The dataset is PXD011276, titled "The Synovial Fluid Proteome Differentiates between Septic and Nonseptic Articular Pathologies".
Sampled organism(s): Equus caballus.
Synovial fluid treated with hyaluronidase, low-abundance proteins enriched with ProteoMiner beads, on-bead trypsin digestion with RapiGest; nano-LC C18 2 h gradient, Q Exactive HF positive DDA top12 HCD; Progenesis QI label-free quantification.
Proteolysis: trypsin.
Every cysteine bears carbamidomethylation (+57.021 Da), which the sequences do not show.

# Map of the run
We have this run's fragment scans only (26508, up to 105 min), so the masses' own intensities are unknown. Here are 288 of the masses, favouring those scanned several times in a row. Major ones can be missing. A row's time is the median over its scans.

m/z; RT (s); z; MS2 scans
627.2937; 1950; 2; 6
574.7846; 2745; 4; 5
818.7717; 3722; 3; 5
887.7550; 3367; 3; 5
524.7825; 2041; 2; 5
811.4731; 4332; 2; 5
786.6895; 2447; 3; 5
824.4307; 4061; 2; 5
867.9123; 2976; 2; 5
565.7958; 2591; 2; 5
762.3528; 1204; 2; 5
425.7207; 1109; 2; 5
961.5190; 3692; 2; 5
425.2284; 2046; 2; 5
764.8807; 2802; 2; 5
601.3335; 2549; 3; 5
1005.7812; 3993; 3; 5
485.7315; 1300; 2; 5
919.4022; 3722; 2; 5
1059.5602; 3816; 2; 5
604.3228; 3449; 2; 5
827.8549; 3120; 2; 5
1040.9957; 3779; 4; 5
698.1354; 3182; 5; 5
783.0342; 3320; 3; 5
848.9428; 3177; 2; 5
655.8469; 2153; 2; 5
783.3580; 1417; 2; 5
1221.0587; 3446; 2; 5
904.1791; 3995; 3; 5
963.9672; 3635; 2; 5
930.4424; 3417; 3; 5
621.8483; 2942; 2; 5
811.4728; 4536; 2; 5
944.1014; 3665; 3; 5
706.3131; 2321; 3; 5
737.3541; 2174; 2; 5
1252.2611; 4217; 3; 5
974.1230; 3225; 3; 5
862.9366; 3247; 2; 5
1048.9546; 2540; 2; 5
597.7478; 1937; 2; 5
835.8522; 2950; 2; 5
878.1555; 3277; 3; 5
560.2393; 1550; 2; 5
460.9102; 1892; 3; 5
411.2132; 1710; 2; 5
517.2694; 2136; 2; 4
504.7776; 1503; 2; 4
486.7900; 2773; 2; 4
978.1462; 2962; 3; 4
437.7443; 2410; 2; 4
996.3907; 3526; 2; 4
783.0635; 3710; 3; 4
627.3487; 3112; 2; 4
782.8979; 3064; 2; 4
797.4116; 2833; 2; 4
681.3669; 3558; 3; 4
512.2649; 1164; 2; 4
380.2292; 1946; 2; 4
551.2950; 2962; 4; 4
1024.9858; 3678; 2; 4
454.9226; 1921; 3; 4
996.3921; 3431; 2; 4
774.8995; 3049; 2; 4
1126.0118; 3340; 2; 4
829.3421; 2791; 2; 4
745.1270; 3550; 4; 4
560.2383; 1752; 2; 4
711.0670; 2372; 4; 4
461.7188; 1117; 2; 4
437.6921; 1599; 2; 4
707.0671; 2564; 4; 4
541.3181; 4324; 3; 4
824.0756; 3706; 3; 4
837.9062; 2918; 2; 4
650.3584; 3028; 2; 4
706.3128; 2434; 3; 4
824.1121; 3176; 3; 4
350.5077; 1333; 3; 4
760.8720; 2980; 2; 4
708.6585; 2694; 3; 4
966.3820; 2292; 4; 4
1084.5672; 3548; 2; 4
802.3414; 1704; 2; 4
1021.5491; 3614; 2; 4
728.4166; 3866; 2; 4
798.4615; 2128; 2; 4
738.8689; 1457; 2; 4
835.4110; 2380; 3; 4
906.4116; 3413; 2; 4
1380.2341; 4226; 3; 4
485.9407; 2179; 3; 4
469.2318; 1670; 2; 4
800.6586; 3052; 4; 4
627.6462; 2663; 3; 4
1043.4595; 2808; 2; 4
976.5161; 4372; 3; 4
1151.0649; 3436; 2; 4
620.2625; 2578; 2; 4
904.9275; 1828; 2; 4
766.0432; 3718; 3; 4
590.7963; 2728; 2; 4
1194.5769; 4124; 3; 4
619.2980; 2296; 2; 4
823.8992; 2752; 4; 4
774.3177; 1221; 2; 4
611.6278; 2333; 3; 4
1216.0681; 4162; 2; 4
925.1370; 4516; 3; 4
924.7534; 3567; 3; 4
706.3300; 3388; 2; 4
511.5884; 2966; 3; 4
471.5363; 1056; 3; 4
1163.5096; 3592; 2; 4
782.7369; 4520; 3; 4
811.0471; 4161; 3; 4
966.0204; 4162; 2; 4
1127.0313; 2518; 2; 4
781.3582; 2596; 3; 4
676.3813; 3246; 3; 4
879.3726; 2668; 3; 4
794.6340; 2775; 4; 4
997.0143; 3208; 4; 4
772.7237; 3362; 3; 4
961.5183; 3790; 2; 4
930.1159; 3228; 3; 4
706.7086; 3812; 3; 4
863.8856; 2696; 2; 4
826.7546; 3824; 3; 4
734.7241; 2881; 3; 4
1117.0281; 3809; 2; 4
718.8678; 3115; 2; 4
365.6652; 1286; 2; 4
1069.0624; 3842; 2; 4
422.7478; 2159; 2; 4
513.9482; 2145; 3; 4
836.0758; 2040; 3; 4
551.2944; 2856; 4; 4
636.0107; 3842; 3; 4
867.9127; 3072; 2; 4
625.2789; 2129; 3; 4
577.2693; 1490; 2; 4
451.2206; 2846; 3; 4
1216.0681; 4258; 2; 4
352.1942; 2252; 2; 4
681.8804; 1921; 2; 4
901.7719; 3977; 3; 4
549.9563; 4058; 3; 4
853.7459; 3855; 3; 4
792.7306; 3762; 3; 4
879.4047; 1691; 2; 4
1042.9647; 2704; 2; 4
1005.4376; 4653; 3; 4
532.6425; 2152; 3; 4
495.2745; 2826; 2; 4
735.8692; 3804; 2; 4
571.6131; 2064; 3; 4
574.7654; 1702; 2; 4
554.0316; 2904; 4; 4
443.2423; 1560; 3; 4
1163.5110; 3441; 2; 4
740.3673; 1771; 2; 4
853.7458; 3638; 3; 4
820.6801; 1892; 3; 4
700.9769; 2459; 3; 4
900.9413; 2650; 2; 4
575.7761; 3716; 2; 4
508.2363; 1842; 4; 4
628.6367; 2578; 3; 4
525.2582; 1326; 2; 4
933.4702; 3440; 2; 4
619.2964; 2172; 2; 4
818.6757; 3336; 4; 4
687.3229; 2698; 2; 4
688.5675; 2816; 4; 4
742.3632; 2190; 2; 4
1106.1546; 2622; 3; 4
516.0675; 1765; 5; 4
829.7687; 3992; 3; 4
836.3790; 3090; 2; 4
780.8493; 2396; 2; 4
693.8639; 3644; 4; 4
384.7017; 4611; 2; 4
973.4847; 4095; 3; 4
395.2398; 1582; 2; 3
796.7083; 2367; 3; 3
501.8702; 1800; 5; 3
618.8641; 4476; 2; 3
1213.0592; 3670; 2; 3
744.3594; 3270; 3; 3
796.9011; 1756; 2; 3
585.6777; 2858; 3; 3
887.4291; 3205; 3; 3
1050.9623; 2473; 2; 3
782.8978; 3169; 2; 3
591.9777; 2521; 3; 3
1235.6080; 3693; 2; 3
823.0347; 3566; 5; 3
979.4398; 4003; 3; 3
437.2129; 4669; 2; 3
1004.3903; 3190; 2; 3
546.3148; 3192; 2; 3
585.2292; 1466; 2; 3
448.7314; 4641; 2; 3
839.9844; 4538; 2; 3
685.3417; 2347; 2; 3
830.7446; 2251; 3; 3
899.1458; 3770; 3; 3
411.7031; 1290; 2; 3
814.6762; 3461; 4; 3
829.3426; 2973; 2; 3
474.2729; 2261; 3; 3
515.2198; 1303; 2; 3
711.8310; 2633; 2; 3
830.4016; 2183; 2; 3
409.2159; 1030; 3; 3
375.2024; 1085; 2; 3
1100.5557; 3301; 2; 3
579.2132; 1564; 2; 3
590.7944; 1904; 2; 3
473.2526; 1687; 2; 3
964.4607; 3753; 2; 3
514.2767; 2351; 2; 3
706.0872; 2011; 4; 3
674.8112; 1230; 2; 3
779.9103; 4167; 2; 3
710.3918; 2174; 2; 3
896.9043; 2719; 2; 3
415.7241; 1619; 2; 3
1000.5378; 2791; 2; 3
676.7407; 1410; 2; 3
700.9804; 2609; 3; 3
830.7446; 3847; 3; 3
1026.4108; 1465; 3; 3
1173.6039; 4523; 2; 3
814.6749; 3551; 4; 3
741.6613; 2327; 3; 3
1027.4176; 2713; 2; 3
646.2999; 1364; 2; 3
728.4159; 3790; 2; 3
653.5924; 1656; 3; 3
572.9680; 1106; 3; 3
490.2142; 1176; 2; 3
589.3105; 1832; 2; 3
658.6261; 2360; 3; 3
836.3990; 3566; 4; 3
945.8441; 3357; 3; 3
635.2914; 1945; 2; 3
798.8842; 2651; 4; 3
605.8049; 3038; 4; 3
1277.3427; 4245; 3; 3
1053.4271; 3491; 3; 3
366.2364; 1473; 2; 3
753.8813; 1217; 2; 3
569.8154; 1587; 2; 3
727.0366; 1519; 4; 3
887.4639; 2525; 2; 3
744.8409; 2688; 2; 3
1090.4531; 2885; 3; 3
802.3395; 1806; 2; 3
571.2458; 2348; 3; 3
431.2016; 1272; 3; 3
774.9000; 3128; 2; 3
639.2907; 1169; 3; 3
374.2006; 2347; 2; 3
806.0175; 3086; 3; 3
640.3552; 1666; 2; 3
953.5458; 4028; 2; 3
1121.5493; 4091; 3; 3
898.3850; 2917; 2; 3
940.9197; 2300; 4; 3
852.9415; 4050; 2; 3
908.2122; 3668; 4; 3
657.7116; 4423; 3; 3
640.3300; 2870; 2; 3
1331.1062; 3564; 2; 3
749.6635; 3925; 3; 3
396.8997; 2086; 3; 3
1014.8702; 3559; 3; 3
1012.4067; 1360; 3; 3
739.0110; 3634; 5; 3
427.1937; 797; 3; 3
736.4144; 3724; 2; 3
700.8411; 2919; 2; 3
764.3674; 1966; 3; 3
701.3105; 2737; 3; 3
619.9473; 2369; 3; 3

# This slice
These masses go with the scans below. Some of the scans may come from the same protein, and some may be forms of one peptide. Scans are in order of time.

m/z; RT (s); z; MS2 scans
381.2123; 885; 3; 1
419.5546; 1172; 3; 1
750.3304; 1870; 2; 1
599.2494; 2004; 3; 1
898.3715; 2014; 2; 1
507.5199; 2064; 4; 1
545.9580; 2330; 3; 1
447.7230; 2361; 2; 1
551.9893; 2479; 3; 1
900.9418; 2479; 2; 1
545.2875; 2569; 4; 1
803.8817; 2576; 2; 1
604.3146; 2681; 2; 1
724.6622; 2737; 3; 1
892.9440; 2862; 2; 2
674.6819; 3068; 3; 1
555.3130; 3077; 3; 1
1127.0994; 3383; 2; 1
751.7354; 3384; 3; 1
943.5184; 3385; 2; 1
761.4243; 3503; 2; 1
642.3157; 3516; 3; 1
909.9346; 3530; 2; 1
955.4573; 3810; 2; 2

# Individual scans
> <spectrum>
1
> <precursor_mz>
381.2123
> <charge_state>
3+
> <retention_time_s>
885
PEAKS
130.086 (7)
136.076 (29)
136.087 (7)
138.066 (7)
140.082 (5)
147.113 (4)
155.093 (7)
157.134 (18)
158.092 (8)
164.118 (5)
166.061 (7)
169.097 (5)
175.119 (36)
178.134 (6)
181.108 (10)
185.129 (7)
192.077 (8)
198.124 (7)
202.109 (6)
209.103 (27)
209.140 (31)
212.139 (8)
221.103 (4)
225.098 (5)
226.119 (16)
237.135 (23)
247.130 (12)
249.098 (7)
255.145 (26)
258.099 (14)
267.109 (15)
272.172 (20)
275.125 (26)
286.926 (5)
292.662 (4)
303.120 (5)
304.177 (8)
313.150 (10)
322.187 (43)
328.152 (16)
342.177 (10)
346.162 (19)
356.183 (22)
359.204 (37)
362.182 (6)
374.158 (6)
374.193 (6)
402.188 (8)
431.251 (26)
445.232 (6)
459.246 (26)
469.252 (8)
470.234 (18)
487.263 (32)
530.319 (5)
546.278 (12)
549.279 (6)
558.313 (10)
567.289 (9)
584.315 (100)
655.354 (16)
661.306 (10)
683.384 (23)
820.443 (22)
Peptide candidates:
- LAHHVPQSPR (very high, 99%)
Protein: Coagulation factor V (F5, F7DZ01)
Fragment matches: 157.134 a2, 158.092 y1-NH3, 175.119 y1, 181.108 internal AH-CO, 185.129 b2, 198.124 internal PQ-CO, 209.103 internal AH, 209.140 internal HV-CO, 226.119 internal PQ, 237.135 internal HV, 247.130 internal HH-CO, 255.145 y2-NH3, 272.172 y2, 275.125 internal HH, 292.662 y5 2+, 304.177 b3-H2O, 313.150 internal PQS, 322.187 b3, 342.177 y3-NH3, 346.162 internal AHH, 359.204 y3, 374.193 internal HHV, 431.251 a4, 445.232 internal AHHV, 459.246 b4, 469.252 y4-H2O, 470.234 y4-NH3, 487.263 y4, 530.319 a5, 558.313 b5, 567.289 y5-NH3, 584.315 y5, 683.384 y6, 820.443 y7

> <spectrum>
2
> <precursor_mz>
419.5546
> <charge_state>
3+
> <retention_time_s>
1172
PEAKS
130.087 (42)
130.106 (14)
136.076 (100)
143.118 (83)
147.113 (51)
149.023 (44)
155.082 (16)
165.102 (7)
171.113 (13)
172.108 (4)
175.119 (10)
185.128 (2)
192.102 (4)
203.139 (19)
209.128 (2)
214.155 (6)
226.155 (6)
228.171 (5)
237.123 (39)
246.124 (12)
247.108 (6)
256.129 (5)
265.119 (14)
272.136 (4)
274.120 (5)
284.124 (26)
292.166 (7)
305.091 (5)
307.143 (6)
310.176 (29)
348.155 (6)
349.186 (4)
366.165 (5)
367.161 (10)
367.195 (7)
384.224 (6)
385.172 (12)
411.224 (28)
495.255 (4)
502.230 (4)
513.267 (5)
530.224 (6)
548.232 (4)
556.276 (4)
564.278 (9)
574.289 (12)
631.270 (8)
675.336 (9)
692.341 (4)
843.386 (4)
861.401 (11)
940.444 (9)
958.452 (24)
Peptide candidates:
- AVKPGETYTYK (very high, 99%)
Protein: Coagulation factor V (F5, F7DZ01)
Fragment matches: 130.087 y1-NH3, 136.076 immonium Y, 143.118 a2, 147.113 y1, 155.082 internal PG, 171.113 b2, 226.155 internal KP, 228.171 internal VK, 237.123 internal TY-CO, 247.108 internal TY-H2O, 265.119 internal TY, 284.124 internal PGE, 292.166 y2-H2O, 310.176 y2, 348.155 internal TYT-H2O, 366.165 internal TYT, 385.172 internal PGET, 411.224 y3, 548.232 internal PGETY, 556.276 y4-H2O, 574.289 y4, 675.336 y5, 843.386 y7-H2O, 861.401 y7, 940.444 y8-H2O, 958.452 y8

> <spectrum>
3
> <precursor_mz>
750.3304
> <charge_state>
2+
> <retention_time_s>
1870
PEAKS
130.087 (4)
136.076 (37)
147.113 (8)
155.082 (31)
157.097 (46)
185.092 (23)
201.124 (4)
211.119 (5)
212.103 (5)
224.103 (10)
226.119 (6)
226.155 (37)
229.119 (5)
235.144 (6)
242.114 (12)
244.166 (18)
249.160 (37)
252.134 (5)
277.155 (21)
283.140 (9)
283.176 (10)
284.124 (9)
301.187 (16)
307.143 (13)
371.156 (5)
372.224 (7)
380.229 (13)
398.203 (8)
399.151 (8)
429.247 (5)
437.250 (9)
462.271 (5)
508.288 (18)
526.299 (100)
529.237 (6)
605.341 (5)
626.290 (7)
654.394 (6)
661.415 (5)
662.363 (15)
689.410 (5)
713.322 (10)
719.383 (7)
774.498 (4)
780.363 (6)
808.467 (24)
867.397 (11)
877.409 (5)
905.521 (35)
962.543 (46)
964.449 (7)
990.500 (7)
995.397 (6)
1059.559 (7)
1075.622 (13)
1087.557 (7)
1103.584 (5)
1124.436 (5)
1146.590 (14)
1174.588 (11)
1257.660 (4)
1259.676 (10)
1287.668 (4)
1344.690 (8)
Peptide candidates:
- LYVEGENCDICK (high, 90%)
Protein: Laminin subunit beta-1 (LAMB1, A0A9L0TN67)
Fragment matches: 130.087 y1-NH3, 136.076 immonium Y, 147.113 y1, 249.160 a2, 277.155 b2, 307.143 y2, 995.397 y8, 1124.436 y9

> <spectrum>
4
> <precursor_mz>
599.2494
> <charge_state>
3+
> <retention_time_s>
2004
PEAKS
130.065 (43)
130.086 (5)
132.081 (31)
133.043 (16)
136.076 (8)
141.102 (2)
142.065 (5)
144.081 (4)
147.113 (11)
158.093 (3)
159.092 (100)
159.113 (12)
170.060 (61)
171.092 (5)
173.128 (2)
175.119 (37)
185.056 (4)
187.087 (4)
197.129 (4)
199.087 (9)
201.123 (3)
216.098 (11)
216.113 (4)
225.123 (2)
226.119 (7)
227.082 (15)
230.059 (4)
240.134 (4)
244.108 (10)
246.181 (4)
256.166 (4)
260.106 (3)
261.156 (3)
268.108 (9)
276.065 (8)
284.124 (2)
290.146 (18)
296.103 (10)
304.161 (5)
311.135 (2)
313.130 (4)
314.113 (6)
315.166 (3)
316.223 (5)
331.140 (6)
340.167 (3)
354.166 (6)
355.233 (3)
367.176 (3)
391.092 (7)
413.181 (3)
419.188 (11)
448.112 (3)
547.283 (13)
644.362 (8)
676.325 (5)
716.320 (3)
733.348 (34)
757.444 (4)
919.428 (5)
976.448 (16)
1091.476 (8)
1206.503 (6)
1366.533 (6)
Peptide candidates:
- WGSVCDDGWGEKEDR (very high, 99%)
Protein: CD5 molecule like (CD5L, A0A9L0TP99)
Fragment matches: 133.043 immonium C(cam), 158.093 y1-NH3, 159.092 immonium W, 175.119 y1, 216.113 a2, 244.108 b2, 260.106 internal VC, 276.065 internal CD, 290.146 y2, 313.130 b3-H2O, 315.166 internal GEK, 331.140 b3, 367.176 y6 2+, 391.092 internal CDD, 419.188 y3, 448.112 internal CDDG, 547.283 y4, 676.325 y5, 716.320 y6-NH3, 733.348 y6, 919.428 y7, 976.448 y8, 1091.476 y9, 1206.503 y10, 1366.533 y11

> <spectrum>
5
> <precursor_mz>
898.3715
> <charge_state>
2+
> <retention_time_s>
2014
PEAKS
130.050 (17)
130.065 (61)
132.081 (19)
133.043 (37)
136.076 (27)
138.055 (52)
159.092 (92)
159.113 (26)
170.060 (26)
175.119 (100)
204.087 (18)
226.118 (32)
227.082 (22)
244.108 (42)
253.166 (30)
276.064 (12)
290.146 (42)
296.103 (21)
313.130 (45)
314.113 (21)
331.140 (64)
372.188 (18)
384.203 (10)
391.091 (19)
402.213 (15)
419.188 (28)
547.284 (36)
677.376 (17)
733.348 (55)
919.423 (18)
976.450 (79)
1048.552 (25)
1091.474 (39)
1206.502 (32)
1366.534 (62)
Same neutral mass as scan 4, in a different charge state and at about the same time. Shared peaks include scan 4's y3, y4, y6, y7, y8, y9, y10 and y11.
Peptide candidates:
- WGSVCDDGWGEKEDR (very high, 99%)
Protein: CD5 molecule like (CD5L, A0A9L0TP99)
Fragment matches: 133.043 immonium C(cam), 159.092 immonium W, 175.119 y1, 244.108 b2, 276.064 internal CD, 290.146 y2, 313.130 b3-H2O, 331.140 b3, 391.091 internal CDD, 419.188 y3, 547.284 y4, 733.348 y6, 919.423 y7, 976.450 y8, 1091.474 y9, 1206.502 y10, 1366.534 y11

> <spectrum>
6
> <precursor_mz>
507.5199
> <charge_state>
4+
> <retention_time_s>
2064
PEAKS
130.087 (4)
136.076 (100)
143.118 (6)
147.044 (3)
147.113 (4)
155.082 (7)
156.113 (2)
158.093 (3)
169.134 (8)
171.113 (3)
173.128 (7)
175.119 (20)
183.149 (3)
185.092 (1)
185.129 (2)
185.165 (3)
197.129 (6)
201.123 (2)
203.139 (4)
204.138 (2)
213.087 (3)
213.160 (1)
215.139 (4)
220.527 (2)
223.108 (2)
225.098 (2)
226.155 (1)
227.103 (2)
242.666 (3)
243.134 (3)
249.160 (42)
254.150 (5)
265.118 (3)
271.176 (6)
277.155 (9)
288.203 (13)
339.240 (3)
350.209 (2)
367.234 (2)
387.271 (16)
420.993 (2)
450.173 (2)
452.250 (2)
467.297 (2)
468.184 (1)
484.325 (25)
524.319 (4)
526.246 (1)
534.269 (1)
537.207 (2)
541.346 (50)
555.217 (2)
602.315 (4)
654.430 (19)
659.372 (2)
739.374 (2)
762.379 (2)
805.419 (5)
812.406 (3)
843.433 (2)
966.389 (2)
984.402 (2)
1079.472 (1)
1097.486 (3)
Peptide candidates:
- YLENSHSKEDGILGPVIR (high, 90%)
Protein: Coagulation factor V (F5, F7DZ01)
Fragment matches: 136.076 immonium Y, 143.118 internal GI-CO, 155.082 internal GP, 158.093 y1-NH3, 169.134 internal PV-CO, 171.113 internal GI, 175.119 y1, 185.165 internal VI-CO, 197.129 internal PV, 213.160 internal VI, 215.139 internal LE-CO, 225.098 internal SH, 242.666 y4 2+, 243.134 internal LE, 249.160 a2, 254.150 internal GPV, 271.176 y5 2+, 277.155 b2, 288.203 y2, 367.234 internal LGPV, 387.271 y3, 467.297 y4-NH3, 468.184 internal ENSH, 484.325 y4, 524.319 y5-NH3, 541.346 y5, 654.430 y6

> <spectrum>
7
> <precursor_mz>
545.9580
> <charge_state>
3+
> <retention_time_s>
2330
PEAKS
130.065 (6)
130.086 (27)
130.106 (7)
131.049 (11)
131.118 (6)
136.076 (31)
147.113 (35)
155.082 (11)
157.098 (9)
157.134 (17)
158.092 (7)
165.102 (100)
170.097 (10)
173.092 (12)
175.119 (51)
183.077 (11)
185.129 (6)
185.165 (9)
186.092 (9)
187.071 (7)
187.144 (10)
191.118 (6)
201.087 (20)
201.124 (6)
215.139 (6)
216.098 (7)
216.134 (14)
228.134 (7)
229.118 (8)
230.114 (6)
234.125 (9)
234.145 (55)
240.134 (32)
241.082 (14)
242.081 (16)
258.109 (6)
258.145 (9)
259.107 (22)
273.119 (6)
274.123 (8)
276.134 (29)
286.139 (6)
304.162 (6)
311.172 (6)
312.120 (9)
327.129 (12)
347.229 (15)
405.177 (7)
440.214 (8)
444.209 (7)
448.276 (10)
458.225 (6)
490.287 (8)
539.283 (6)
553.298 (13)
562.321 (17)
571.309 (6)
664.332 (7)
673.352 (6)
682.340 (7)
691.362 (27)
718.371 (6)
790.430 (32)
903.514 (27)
Peptide candidates:
- FQEAEKLVENTLSK (moderate, 75%)
- other (very low, 25%)
Fragment matches: 130.086 y1-NH3, 147.113 y1, 216.134 y2-H2O, 234.145 y2, 259.107 b2-NH3, 276.134 b2, 347.229 y3, 405.177 b3, 444.209 internal VENT, 448.276 y4, 458.225 internal EAEK, 562.321 y5, 673.352 y6-H2O, 691.362 y6, 790.430 y7, 903.514 y8

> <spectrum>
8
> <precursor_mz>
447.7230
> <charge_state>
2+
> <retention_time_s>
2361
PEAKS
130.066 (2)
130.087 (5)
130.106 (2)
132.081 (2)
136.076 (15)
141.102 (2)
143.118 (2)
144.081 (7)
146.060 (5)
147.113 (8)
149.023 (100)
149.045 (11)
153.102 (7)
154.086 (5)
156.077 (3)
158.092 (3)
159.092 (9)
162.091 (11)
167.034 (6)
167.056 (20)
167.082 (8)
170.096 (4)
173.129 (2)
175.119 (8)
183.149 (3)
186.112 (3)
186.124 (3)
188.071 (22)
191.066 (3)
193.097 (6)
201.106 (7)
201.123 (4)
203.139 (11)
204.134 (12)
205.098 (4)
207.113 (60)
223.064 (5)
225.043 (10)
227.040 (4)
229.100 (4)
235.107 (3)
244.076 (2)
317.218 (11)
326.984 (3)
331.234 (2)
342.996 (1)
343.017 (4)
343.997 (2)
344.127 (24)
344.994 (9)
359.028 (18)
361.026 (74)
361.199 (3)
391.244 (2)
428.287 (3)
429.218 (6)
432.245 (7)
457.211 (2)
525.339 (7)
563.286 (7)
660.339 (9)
Peptide candidates:
- SFPMDIGK (very high, 99%)
Protein: Coagulation factor V (F5, F7DZ01)
Fragment matches: 130.087 y1-NH3, 147.113 y1, 186.124 y2-H2O, 204.134 y2, 207.113 a2, 235.107 b2, 317.218 y3, 344.127 internal PMD, 432.245 y4, 457.211 internal PMDI, 563.286 y5, 660.339 y6

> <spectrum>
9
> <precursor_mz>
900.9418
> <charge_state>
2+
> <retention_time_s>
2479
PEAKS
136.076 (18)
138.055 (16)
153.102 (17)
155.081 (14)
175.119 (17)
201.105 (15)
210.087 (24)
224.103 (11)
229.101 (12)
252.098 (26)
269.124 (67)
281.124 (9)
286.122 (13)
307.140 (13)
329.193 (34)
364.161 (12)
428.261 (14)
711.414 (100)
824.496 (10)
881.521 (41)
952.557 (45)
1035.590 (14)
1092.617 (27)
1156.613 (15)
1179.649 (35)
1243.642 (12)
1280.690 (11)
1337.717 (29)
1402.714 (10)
Peptide candidates:
- NGPMGTSGM(+15.99)AGLP(+15.99)GLVGPR (moderate, 70%)
- other (very low, 30%)
Protein: Adiponectin B (ADIB, A0A3B0ITF5), if the peptide is right
Fragment matches: 155.081 internal GP, 175.119 y1, 201.105 internal PM-CO, 229.101 internal PM, 252.098 b3-NH3, 269.124 b3, 286.122 internal GPM, 329.193 y3, 428.261 y4, 711.414 y7, 824.496 y8, 881.521 y9, 952.557 y10, 1035.590 y11-CH4SO, 1092.617 y12-CH4SO, 1156.613 y12, 1179.649 y13-CH4SO, 1243.642 y13, 1280.690 y14-CH4SO, 1337.717 y15-CH4SO

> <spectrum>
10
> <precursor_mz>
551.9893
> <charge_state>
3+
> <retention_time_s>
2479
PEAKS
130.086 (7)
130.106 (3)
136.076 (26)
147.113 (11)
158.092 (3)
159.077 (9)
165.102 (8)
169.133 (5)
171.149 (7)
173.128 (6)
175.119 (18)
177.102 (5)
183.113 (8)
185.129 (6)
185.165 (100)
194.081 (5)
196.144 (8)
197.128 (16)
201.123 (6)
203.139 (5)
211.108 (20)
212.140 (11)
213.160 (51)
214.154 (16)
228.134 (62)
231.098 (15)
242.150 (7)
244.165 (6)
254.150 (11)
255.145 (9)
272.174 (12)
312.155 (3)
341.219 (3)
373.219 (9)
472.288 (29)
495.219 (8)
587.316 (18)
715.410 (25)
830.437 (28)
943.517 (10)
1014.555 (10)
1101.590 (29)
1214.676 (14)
Peptide candidates:
- LVVQISAIDKDVTPR (very high, 99%)
Protein: Cadherin-5 (CDH5, F7AWA5)
Fragment matches: 158.092 y1-NH3, 159.077 internal SA, 173.128 internal IS-CO, 175.119 y1, 183.113 internal IS-H2O, 185.129 internal AI, 185.165 a2, 201.123 internal IS, 213.160 b2, 214.154 internal QI-CO, 228.134 y4-NH3 2+, 242.150 internal QI, 255.145 y2-NH3, 272.174 y2, 341.219 internal VQI, 373.219 y3, 472.288 y4, 587.316 y5, 715.410 y6, 830.437 y7, 943.517 y8, 1014.555 y9, 1101.590 y10, 1214.676 y11

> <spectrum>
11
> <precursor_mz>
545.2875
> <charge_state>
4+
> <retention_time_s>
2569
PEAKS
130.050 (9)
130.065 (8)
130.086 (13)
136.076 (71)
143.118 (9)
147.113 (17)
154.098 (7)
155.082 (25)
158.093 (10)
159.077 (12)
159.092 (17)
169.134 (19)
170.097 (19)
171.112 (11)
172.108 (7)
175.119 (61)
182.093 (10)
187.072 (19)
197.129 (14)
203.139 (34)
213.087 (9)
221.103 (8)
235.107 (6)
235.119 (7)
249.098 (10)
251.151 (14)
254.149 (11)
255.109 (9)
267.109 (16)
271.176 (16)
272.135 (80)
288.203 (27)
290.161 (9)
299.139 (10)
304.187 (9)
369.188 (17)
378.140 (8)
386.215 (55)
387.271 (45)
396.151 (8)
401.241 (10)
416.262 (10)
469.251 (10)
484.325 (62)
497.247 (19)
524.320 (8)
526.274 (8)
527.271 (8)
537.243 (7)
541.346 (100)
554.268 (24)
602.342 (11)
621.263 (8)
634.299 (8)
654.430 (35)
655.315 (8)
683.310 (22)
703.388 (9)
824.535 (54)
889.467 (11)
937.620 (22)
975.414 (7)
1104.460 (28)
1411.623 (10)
Peptide candidates:
- RDPQGEYEEHLGILGPVIR (very high, 99%)
Protein: Coagulation factor V (F5, F7DZ01)
Fragment matches: 136.076 immonium Y, 143.118 internal LG-CO, 155.082 internal GP, 158.093 y1-NH3, 159.077 internal GE-CO, 169.134 internal PV-CO, 171.112 internal LG, 175.119 y1, 187.072 internal GE, 197.129 internal PV, 213.087 internal DP, 249.098 internal EH-H2O, 251.151 internal HL, 254.149 internal GPV, 255.109 b2-NH3, 267.109 internal EH, 271.176 y5 2+, 272.135 b2, 288.203 y2, 369.188 b3, 378.140 internal EEH-H2O, 387.271 y3, 396.151 internal EEH, 469.251 a4, 484.325 y4, 497.247 b4, 524.320 y5-NH3, 526.274 a5, 537.243 b5-NH3, 541.346 y5, 554.268 b5, 621.263 b10 2+, 654.430 y6, 655.315 a6, 683.310 b6, 824.535 y8, 937.620 y9, 975.414 b8, 1104.460 b9, 1411.623 b12
Probable second peptide in the scan: QAWTWAAVR (2+), giving 416.262 y4, 602.342 y5, 703.388 y6, 889.467 y7

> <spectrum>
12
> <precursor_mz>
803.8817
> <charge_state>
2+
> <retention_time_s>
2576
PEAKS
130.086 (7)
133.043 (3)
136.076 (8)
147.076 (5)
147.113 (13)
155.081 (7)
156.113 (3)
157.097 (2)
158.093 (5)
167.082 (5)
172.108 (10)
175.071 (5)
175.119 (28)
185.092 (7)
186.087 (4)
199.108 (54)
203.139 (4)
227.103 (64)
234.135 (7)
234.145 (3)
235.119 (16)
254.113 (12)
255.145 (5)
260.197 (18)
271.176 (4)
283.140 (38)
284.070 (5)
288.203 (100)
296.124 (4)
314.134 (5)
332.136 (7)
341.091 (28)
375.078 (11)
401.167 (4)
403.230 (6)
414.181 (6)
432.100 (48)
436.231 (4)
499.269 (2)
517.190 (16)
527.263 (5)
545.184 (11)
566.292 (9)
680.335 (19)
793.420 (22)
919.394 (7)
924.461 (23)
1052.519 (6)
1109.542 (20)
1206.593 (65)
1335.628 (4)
Peptide candidates:
- SSPEPGQMLNYDLR (very high, 99%)
Protein: Coagulation factor V (F5, F7DZ01)
Fragment matches: 136.076 immonium Y, 147.076 a2, 155.081 internal PG, 157.097 internal SP-CO, 158.093 y1-NH3, 167.082 internal SP-H2O, 175.071 b2, 175.119 y1, 185.092 internal SP, 186.087 internal GQ, 199.108 internal PE-CO, 227.103 internal PE, 254.113 b3-H2O, 271.176 y2-NH3, 283.140 internal PGQ, 288.203 y2, 296.124 internal SPE-H2O, 314.134 internal SPE, 401.167 b4, 403.230 y3, 414.181 internal PGQM, 527.263 internal PGQML, 566.292 y4, 680.335 y5, 793.420 y6, 924.461 y7, 1052.519 y8, 1109.542 y9, 1206.593 y10, 1335.628 y11

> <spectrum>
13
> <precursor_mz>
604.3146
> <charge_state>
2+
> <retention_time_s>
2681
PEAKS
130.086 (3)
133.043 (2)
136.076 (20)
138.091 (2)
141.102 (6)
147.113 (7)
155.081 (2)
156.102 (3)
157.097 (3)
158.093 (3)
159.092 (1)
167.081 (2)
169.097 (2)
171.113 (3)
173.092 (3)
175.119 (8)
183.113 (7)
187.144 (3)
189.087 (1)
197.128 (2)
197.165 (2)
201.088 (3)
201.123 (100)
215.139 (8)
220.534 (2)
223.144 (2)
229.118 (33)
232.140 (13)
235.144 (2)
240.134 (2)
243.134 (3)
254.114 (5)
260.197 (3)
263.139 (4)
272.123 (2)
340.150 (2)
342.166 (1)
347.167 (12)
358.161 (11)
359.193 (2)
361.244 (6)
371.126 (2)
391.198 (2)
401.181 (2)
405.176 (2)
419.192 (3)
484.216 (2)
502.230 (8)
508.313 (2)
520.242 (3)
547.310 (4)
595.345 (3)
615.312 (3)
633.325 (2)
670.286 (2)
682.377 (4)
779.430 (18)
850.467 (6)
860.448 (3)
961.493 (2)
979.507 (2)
Peptide candidates:
- DLEAPSSFTIK (very high, 99%)
Protein: Cadherin-5 (CDH5, F7AWA5)
Fragment matches: 130.086 y1-NH3, 141.102 internal AP-CO, 147.113 y1, 169.097 internal AP, 173.092 internal EA-CO, 187.144 internal TI-CO, 197.128 internal TI-H2O, 201.088 internal EA, 201.123 a2, 215.139 internal TI, 229.118 b2, 243.134 internal LE, 254.114 internal PSS-H2O, 260.197 y2, 272.123 internal PSS, 340.150 b3-H2O, 358.161 b3, 361.244 y3, 419.192 internal PSSF, 508.313 y4, 520.242 internal PSSFT, 595.345 y5, 633.325 internal PSSFTI, 682.377 y6, 779.430 y7, 850.467 y8, 961.493 y9-H2O, 979.507 y9

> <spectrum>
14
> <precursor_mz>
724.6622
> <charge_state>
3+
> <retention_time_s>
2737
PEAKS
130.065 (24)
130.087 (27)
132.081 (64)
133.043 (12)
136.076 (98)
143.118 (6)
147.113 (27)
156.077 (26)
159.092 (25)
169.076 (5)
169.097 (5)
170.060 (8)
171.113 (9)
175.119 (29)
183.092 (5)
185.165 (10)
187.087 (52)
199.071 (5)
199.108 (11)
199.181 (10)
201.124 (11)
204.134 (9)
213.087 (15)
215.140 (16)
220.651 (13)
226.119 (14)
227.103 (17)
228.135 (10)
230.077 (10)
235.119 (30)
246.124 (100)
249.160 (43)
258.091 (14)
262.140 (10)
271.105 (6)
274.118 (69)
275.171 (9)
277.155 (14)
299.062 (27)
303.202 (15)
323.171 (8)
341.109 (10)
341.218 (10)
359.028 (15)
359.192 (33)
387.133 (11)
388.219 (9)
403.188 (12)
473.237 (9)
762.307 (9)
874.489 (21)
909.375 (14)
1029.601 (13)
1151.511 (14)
Peptide candidates:
- SWYIEDNINKFCENPDK (very high, 98%)
Protein: Coagulation factor V (F5, F7DZ01)
Fragment matches: 130.087 y1-NH3, 133.043 immonium C(cam), 136.076 immonium Y, 147.113 y1, 159.092 immonium W, 246.124 a2, 262.140 y2, 274.118 b2, 359.192 y3, 473.237 y4, 762.307 y6, 909.375 y7, 1151.511 y9

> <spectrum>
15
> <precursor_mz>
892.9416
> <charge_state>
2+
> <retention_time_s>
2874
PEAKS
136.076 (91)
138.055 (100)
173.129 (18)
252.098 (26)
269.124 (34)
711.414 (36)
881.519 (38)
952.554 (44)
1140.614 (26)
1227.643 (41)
Peptide candidates:
- NGPMGTSGMAGLP(+15.99)GLVGPR (very low, 35%)
- other (moderate, 65%)
Protein: Adiponectin B (ADIB, A0A3B0ITF5), if the peptide is right
Fragment matches: 252.098 b3-NH3, 269.124 b3, 711.414 y7, 881.519 y9, 952.554 y10, 1140.614 y12, 1227.643 y13

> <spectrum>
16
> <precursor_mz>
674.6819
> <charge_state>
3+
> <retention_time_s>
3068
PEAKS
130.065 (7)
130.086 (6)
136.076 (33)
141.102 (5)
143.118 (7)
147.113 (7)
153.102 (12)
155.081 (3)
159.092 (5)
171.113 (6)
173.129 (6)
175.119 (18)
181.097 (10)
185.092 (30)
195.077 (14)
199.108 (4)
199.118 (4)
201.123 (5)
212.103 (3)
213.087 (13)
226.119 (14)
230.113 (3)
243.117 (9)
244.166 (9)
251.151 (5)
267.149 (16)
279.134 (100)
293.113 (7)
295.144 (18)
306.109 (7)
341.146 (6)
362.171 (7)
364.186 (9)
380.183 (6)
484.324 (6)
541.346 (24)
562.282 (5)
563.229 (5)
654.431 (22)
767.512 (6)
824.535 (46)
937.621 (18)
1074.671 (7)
Against scan 11, this peptide measures about 156.10 Da lighter. The peaks in common include that scan's y1, y4, y5, y6, y8 and y9. Moved by the same mass: scan 11's b3 to 213.087 (b2 here), b4 to 341.146 (b3 here).
Peptide candidates:
- DPQGEYEEHLGILGPVIR (very high, 99%)
Protein: Coagulation factor V (F5, F7DZ01)
Fragment matches: 136.076 immonium Y, 143.118 internal LG-CO, 155.081 internal GP, 171.113 internal LG, 175.119 y1, 185.092 a2, 195.077 b2-H2O, 213.087 b2, 226.119 internal PQ, 251.151 internal HL, 293.113 internal EY, 341.146 b3, 484.324 y4, 541.346 y5, 654.431 y6, 767.512 y7, 824.535 y8, 937.621 y9, 1074.671 y10

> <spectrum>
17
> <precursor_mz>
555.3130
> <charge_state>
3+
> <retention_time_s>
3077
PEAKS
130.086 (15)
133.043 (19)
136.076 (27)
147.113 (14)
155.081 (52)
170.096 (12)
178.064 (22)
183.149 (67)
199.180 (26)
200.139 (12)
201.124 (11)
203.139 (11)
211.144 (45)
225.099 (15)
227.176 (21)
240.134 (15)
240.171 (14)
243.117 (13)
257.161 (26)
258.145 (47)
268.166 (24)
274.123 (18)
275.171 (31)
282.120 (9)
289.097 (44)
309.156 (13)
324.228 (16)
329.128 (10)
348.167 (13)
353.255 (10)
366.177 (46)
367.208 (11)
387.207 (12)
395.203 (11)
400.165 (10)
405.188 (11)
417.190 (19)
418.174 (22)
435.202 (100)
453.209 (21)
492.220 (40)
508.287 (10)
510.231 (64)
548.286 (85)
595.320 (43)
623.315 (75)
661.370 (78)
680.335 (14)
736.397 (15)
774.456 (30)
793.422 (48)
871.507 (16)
Peptide candidates:
- DIHSGLIGPLLICQK (very high, 99%)
Protein: Coagulation factor V (F5, F7DZ01)
Fragment matches: 130.086 y1-NH3, 133.043 immonium C(cam), 147.113 y1, 155.081 internal GP, 183.149 internal PL-CO, 199.180 internal LI-CO, 201.124 a2, 211.144 internal PL, 225.099 internal HS, 227.176 internal LI, 257.161 y2-H2O, 258.145 y2-NH3, 268.166 internal IGP, 274.123 internal IC, 275.171 y2, 282.120 internal HSG, 289.097 internal CQ, 324.228 internal PLL, 348.167 b3-H2O, 366.177 b3, 387.207 internal LIC, 395.203 internal IHSG, 417.190 y3-H2O, 418.174 y3-NH3, 435.202 y3, 453.209 b4, 492.220 b5-H2O, 510.231 b5, 548.286 y4, 595.320 a6, 623.315 b6, 661.370 y5, 736.397 b7, 774.456 y6, 793.422 b8, 871.507 y7

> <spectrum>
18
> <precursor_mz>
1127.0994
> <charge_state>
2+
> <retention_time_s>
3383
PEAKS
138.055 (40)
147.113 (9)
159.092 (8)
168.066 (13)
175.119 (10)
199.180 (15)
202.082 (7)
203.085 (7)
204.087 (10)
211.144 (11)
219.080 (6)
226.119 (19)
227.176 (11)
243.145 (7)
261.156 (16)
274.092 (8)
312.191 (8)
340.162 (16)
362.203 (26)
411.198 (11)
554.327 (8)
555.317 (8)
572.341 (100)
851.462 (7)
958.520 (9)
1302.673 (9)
Peptide candidates:
- LLNSPQNALGTWGESIPLTNK (high, 90%)
Protein: Coagulation factor V (F5, F7DZ01)
Fragment matches: 147.113 y1, 159.092 immonium W, 199.180 a2, 202.082 internal NS, 211.144 internal IP, 226.119 internal PQ, 227.176 b2, 243.145 y2-H2O, 261.156 y2, 312.191 internal PLT, 340.162 internal PQN, 362.203 y3, 411.198 internal PQNA, 554.327 y5-H2O, 555.317 y5-NH3, 572.341 y5, 958.520 y9, 1302.673 y12

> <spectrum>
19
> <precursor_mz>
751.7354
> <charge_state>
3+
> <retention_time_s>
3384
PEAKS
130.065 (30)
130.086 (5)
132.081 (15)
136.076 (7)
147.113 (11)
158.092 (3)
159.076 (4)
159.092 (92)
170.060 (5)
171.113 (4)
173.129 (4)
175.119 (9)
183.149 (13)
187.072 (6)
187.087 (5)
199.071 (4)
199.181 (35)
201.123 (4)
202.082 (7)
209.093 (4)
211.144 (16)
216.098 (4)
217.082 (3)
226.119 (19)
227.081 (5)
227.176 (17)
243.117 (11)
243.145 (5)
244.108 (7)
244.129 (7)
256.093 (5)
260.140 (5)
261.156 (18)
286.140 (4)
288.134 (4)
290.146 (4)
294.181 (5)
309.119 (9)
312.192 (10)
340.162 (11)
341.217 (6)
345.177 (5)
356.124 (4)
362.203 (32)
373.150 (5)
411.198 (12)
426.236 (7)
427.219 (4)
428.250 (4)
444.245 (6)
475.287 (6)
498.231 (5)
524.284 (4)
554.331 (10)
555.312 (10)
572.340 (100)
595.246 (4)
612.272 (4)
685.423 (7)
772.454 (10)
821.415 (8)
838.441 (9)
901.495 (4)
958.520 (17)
The same neutral mass as scan 18, in a different charge state and at about the same time. Shared peaks include that scan's b2, y1, y2, y3, y5 and y9.
Peptide candidates:
- LLNSPQNALGTWGESIPLTNK (very high, 99%)
Protein: Coagulation factor V (F5, F7DZ01)
Fragment matches: 130.086 y1-NH3, 147.113 y1, 159.076 internal GT, 159.092 immonium W, 171.113 internal LG, 173.129 internal SI-CO, 183.149 internal IP-CO, 187.072 internal GE, 199.071 internal ES-H2O, 199.181 a2, 201.123 internal SI, 202.082 internal NS, 211.144 internal IP, 216.098 internal TN, 217.082 internal ES, 226.119 internal PQ, 227.176 b2, 243.145 y2-H2O, 244.108 internal WG, 244.129 y2-NH3, 260.140 internal TW-CO, 261.156 y2, 288.134 internal TW, 294.181 internal PLT-H2O, 312.192 internal PLT, 340.162 internal PQN, 341.217 b3, 345.177 y3-NH3, 362.203 y3, 373.150 internal WGE, 411.198 internal PQNA, 426.236 internal PLTN, 427.219 internal ESIP, 428.250 b4, 475.287 y4, 524.284 internal PQNAL, 554.331 y5-H2O, 555.312 y5-NH3, 572.340 y5, 685.423 y6, 772.454 y7, 821.415 b8-NH3, 838.441 b8, 901.495 y8, 958.520 y9

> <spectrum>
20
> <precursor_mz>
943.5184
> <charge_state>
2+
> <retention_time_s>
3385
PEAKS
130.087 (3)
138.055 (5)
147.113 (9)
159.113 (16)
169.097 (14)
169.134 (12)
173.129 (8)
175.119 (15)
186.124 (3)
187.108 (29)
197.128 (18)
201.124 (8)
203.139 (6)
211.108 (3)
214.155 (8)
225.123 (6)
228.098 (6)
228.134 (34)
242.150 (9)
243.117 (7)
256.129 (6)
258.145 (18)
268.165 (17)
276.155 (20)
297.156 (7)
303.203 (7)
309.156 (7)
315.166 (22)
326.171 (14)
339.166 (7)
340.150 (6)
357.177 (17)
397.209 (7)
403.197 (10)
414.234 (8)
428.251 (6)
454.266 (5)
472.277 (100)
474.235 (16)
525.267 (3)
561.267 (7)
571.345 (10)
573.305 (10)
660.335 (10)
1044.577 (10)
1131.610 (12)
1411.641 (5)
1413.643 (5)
Peptide candidates:
- VSVQLDISPAFSAVPVEK (high, 90%)
Protein: Pregnancy zone protein (LOC100061763, F6REX3)
Fragment matches: 130.087 y1-NH3, 147.113 y1, 159.113 a2, 169.097 b2-H2O, 169.134 internal VP-CO, 173.129 internal IS-CO, 187.108 b2, 197.128 internal VP, 201.124 internal IS, 214.155 internal QL-CO, 228.134 internal VQ, 242.150 internal QL, 256.129 internal SPA, 258.145 y2-H2O, 268.165 b3-H2O, 276.155 y2, 297.156 internal SVQ-H2O, 315.166 internal SVQ, 326.171 internal PVE, 357.177 internal QLD, 397.209 b4-NH3, 403.197 internal SPAF, 414.234 b4, 428.251 internal SVQL, 454.266 y4-H2O, 472.277 y4, 474.235 internal PAFSA, 571.345 y5, 573.305 internal PAFSAV, 1044.577 y10, 1131.610 y11

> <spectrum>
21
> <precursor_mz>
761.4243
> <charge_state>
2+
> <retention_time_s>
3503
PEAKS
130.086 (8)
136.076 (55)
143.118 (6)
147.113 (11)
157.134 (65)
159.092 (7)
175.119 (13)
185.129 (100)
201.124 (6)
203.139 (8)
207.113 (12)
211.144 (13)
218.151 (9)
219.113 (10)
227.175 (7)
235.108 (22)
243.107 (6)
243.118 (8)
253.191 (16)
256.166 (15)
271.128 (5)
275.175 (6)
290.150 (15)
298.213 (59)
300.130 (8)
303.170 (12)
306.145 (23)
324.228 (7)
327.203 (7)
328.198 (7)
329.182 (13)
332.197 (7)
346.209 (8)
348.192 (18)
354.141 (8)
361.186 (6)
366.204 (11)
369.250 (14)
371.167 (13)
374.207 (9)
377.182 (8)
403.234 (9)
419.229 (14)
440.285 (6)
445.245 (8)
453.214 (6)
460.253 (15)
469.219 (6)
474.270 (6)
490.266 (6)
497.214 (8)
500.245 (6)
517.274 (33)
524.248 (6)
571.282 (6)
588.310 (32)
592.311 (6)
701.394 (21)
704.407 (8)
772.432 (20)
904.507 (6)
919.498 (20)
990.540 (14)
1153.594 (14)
Peptide candidates:
- ALLAYAFALAGNQAK (very high, 99%)
Protein: Pregnancy zone protein (LOC100061763, F6REX3)
Fragment matches: 130.086 y1-NH3, 136.076 immonium Y, 147.113 y1, 157.134 a2, 185.129 b2, 201.124 y2-NH3, 207.113 internal AY-CO, 218.151 y2, 219.113 internal AF, 227.175 internal LL, 235.108 internal AY, 243.107 internal NQ, 256.166 internal ALA, 290.150 internal AFA, 298.213 b3, 300.130 internal GNQ, 306.145 internal AYA, 328.198 y3-H2O, 329.182 y3-NH3, 332.197 internal FAL, 346.209 y3, 348.192 internal LAY, 369.250 b4, 371.167 internal AGNQ, 403.234 internal AFAL, 419.229 internal LAYA, 453.214 internal AYAF, 460.253 y4, 500.245 y5-NH3, 517.274 y5, 571.282 y6-NH3, 588.310 y6, 701.394 y7, 772.432 y8, 919.498 y9, 990.540 y10, 1153.594 y11

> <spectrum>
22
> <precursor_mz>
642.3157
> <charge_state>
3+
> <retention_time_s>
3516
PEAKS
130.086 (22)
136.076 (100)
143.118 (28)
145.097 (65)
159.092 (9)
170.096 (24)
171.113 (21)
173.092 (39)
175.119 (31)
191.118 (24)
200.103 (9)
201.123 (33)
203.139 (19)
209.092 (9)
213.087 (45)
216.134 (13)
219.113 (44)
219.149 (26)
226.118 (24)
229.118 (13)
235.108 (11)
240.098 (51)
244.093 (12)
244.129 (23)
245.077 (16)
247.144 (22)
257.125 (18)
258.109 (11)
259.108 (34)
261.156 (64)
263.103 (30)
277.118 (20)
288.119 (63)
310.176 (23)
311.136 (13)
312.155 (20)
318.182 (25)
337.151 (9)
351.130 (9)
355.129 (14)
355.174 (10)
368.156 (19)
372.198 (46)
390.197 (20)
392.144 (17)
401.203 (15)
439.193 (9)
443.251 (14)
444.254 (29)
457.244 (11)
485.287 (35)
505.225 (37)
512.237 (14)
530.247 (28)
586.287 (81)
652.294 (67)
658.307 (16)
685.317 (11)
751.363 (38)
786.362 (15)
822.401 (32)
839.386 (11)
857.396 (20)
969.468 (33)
Peptide candidates:
- TADIEQQAVFAVFDENK (very high, 99%)
Protein: Coagulation factor V (F5, F7DZ01)
Fragment matches: 130.086 y1-NH3, 145.097 a2, 173.092 b2, 244.129 y2-NH3, 261.156 y2, 288.119 b3, 318.182 internal AVF, 390.197 y3, 392.144 internal FDE, 401.203 b4, 505.225 y4, 512.237 b5-H2O, 530.247 b5, 652.294 y5, 658.307 b6, 751.363 y6, 786.362 b7, 822.401 y7, 839.386 b8-H2O, 857.396 b8, 969.468 y8

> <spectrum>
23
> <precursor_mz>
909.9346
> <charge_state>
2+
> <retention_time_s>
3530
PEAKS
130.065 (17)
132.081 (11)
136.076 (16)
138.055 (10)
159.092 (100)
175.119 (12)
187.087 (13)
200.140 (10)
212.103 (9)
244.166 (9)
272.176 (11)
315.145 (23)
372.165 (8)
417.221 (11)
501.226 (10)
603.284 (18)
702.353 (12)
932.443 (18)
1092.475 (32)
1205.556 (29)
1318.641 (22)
Peptide candidates:
- AGWWLLCTEVGENQR (very high, 99%)
Protein: Coagulation factor V (F5, F7DZ01)
Fragment matches: 159.092 immonium W, 175.119 y1, 315.145 b3, 417.221 y3, 501.226 b4, 603.284 y5, 702.353 y6, 932.443 y8, 1092.475 y9, 1205.556 y10, 1318.641 y11

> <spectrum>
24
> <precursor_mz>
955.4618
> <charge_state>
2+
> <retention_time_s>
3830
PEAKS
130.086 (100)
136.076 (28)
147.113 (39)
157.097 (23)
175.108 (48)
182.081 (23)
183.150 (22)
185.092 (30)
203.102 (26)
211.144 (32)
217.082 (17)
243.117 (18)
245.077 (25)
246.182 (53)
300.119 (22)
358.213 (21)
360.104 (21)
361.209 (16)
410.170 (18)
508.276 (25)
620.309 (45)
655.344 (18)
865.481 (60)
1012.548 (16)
Peptide candidates: unknown

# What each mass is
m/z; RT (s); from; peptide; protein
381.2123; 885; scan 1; LAHHVPQSPR; Coagulation factor V (F7DZ01)
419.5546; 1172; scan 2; AVKPGETYTYK; Coagulation factor V (F7DZ01)
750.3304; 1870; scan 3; LYVEGENCDICK; LAMB1
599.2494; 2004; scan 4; WGSVCDDGWGEKEDR; CD5L
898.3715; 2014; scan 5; WGSVCDDGWGEKEDR; CD5L
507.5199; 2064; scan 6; YLENSHSKEDGILGPVIR; Coagulation factor V (F7DZ01)
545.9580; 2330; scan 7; FQEAEKLVENTLSK (uncertain); -
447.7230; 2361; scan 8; SFPMDIGK; Coagulation factor V (F7DZ01)
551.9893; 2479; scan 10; LVVQISAIDKDVTPR; CDH5
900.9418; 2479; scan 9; NGPMGTSGM(+15.99)AGLP(+15.99)GLVGPR (uncertain); ADIB, if the peptide is right
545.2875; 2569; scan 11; RDPQGEYEEHLGILGPVIR; Coagulation factor V (F7DZ01)
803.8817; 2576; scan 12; SSPEPGQMLNYDLR; Coagulation factor V (F7DZ01)
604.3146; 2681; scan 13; DLEAPSSFTIK; CDH5
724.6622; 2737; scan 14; SWYIEDNINKFCENPDK; Coagulation factor V (F7DZ01)
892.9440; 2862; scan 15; NGPMGTSGMAGLP(+15.99)GLVGPR (only a guess); ADIB, if the peptide is right
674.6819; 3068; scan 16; DPQGEYEEHLGILGPVIR; Coagulation factor V (F7DZ01)
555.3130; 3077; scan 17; DIHSGLIGPLLICQK; Coagulation factor V (F7DZ01)
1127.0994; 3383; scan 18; LLNSPQNALGTWGESIPLTNK; Coagulation factor V (F7DZ01)
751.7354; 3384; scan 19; LLNSPQNALGTWGESIPLTNK; Coagulation factor V (F7DZ01)
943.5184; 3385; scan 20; VSVQLDISPAFSAVPVEK; Pregnancy zone protein (F6REX3)
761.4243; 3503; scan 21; ALLAYAFALAGNQAK; Pregnancy zone protein (F6REX3)
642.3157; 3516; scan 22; TADIEQQAVFAVFDENK; Coagulation factor V (F7DZ01)
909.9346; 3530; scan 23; AGWWLLCTEVGENQR; Coagulation factor V (F7DZ01)
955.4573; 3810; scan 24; unknown; -

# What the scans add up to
- Scans 1, 2, 6, 8, 11, 12, 14, 16, 17, 18, 19, 22 and 23: 12 peptides of Coagulation factor V (F5, F7DZ01). These scans cover residues 407-424, 473-483, 538-571, 955-975, 1019-1028, 1130-1143, 1146-1153, 1673-1691, 1781-1795 and 1921-1935 of its 2266 residues.
- Scans 10 and 13: 2 peptides of Cadherin-5 (CDH5, F7AWA5). These scans cover residues 194-204 and 561-575 of its 850 residues.
- Scans 20 and 21: 2 peptides of Pregnancy zone protein (LOC100061763, F6REX3). These scans cover residues 830-847 and 1153-1167 of its 1477 residues.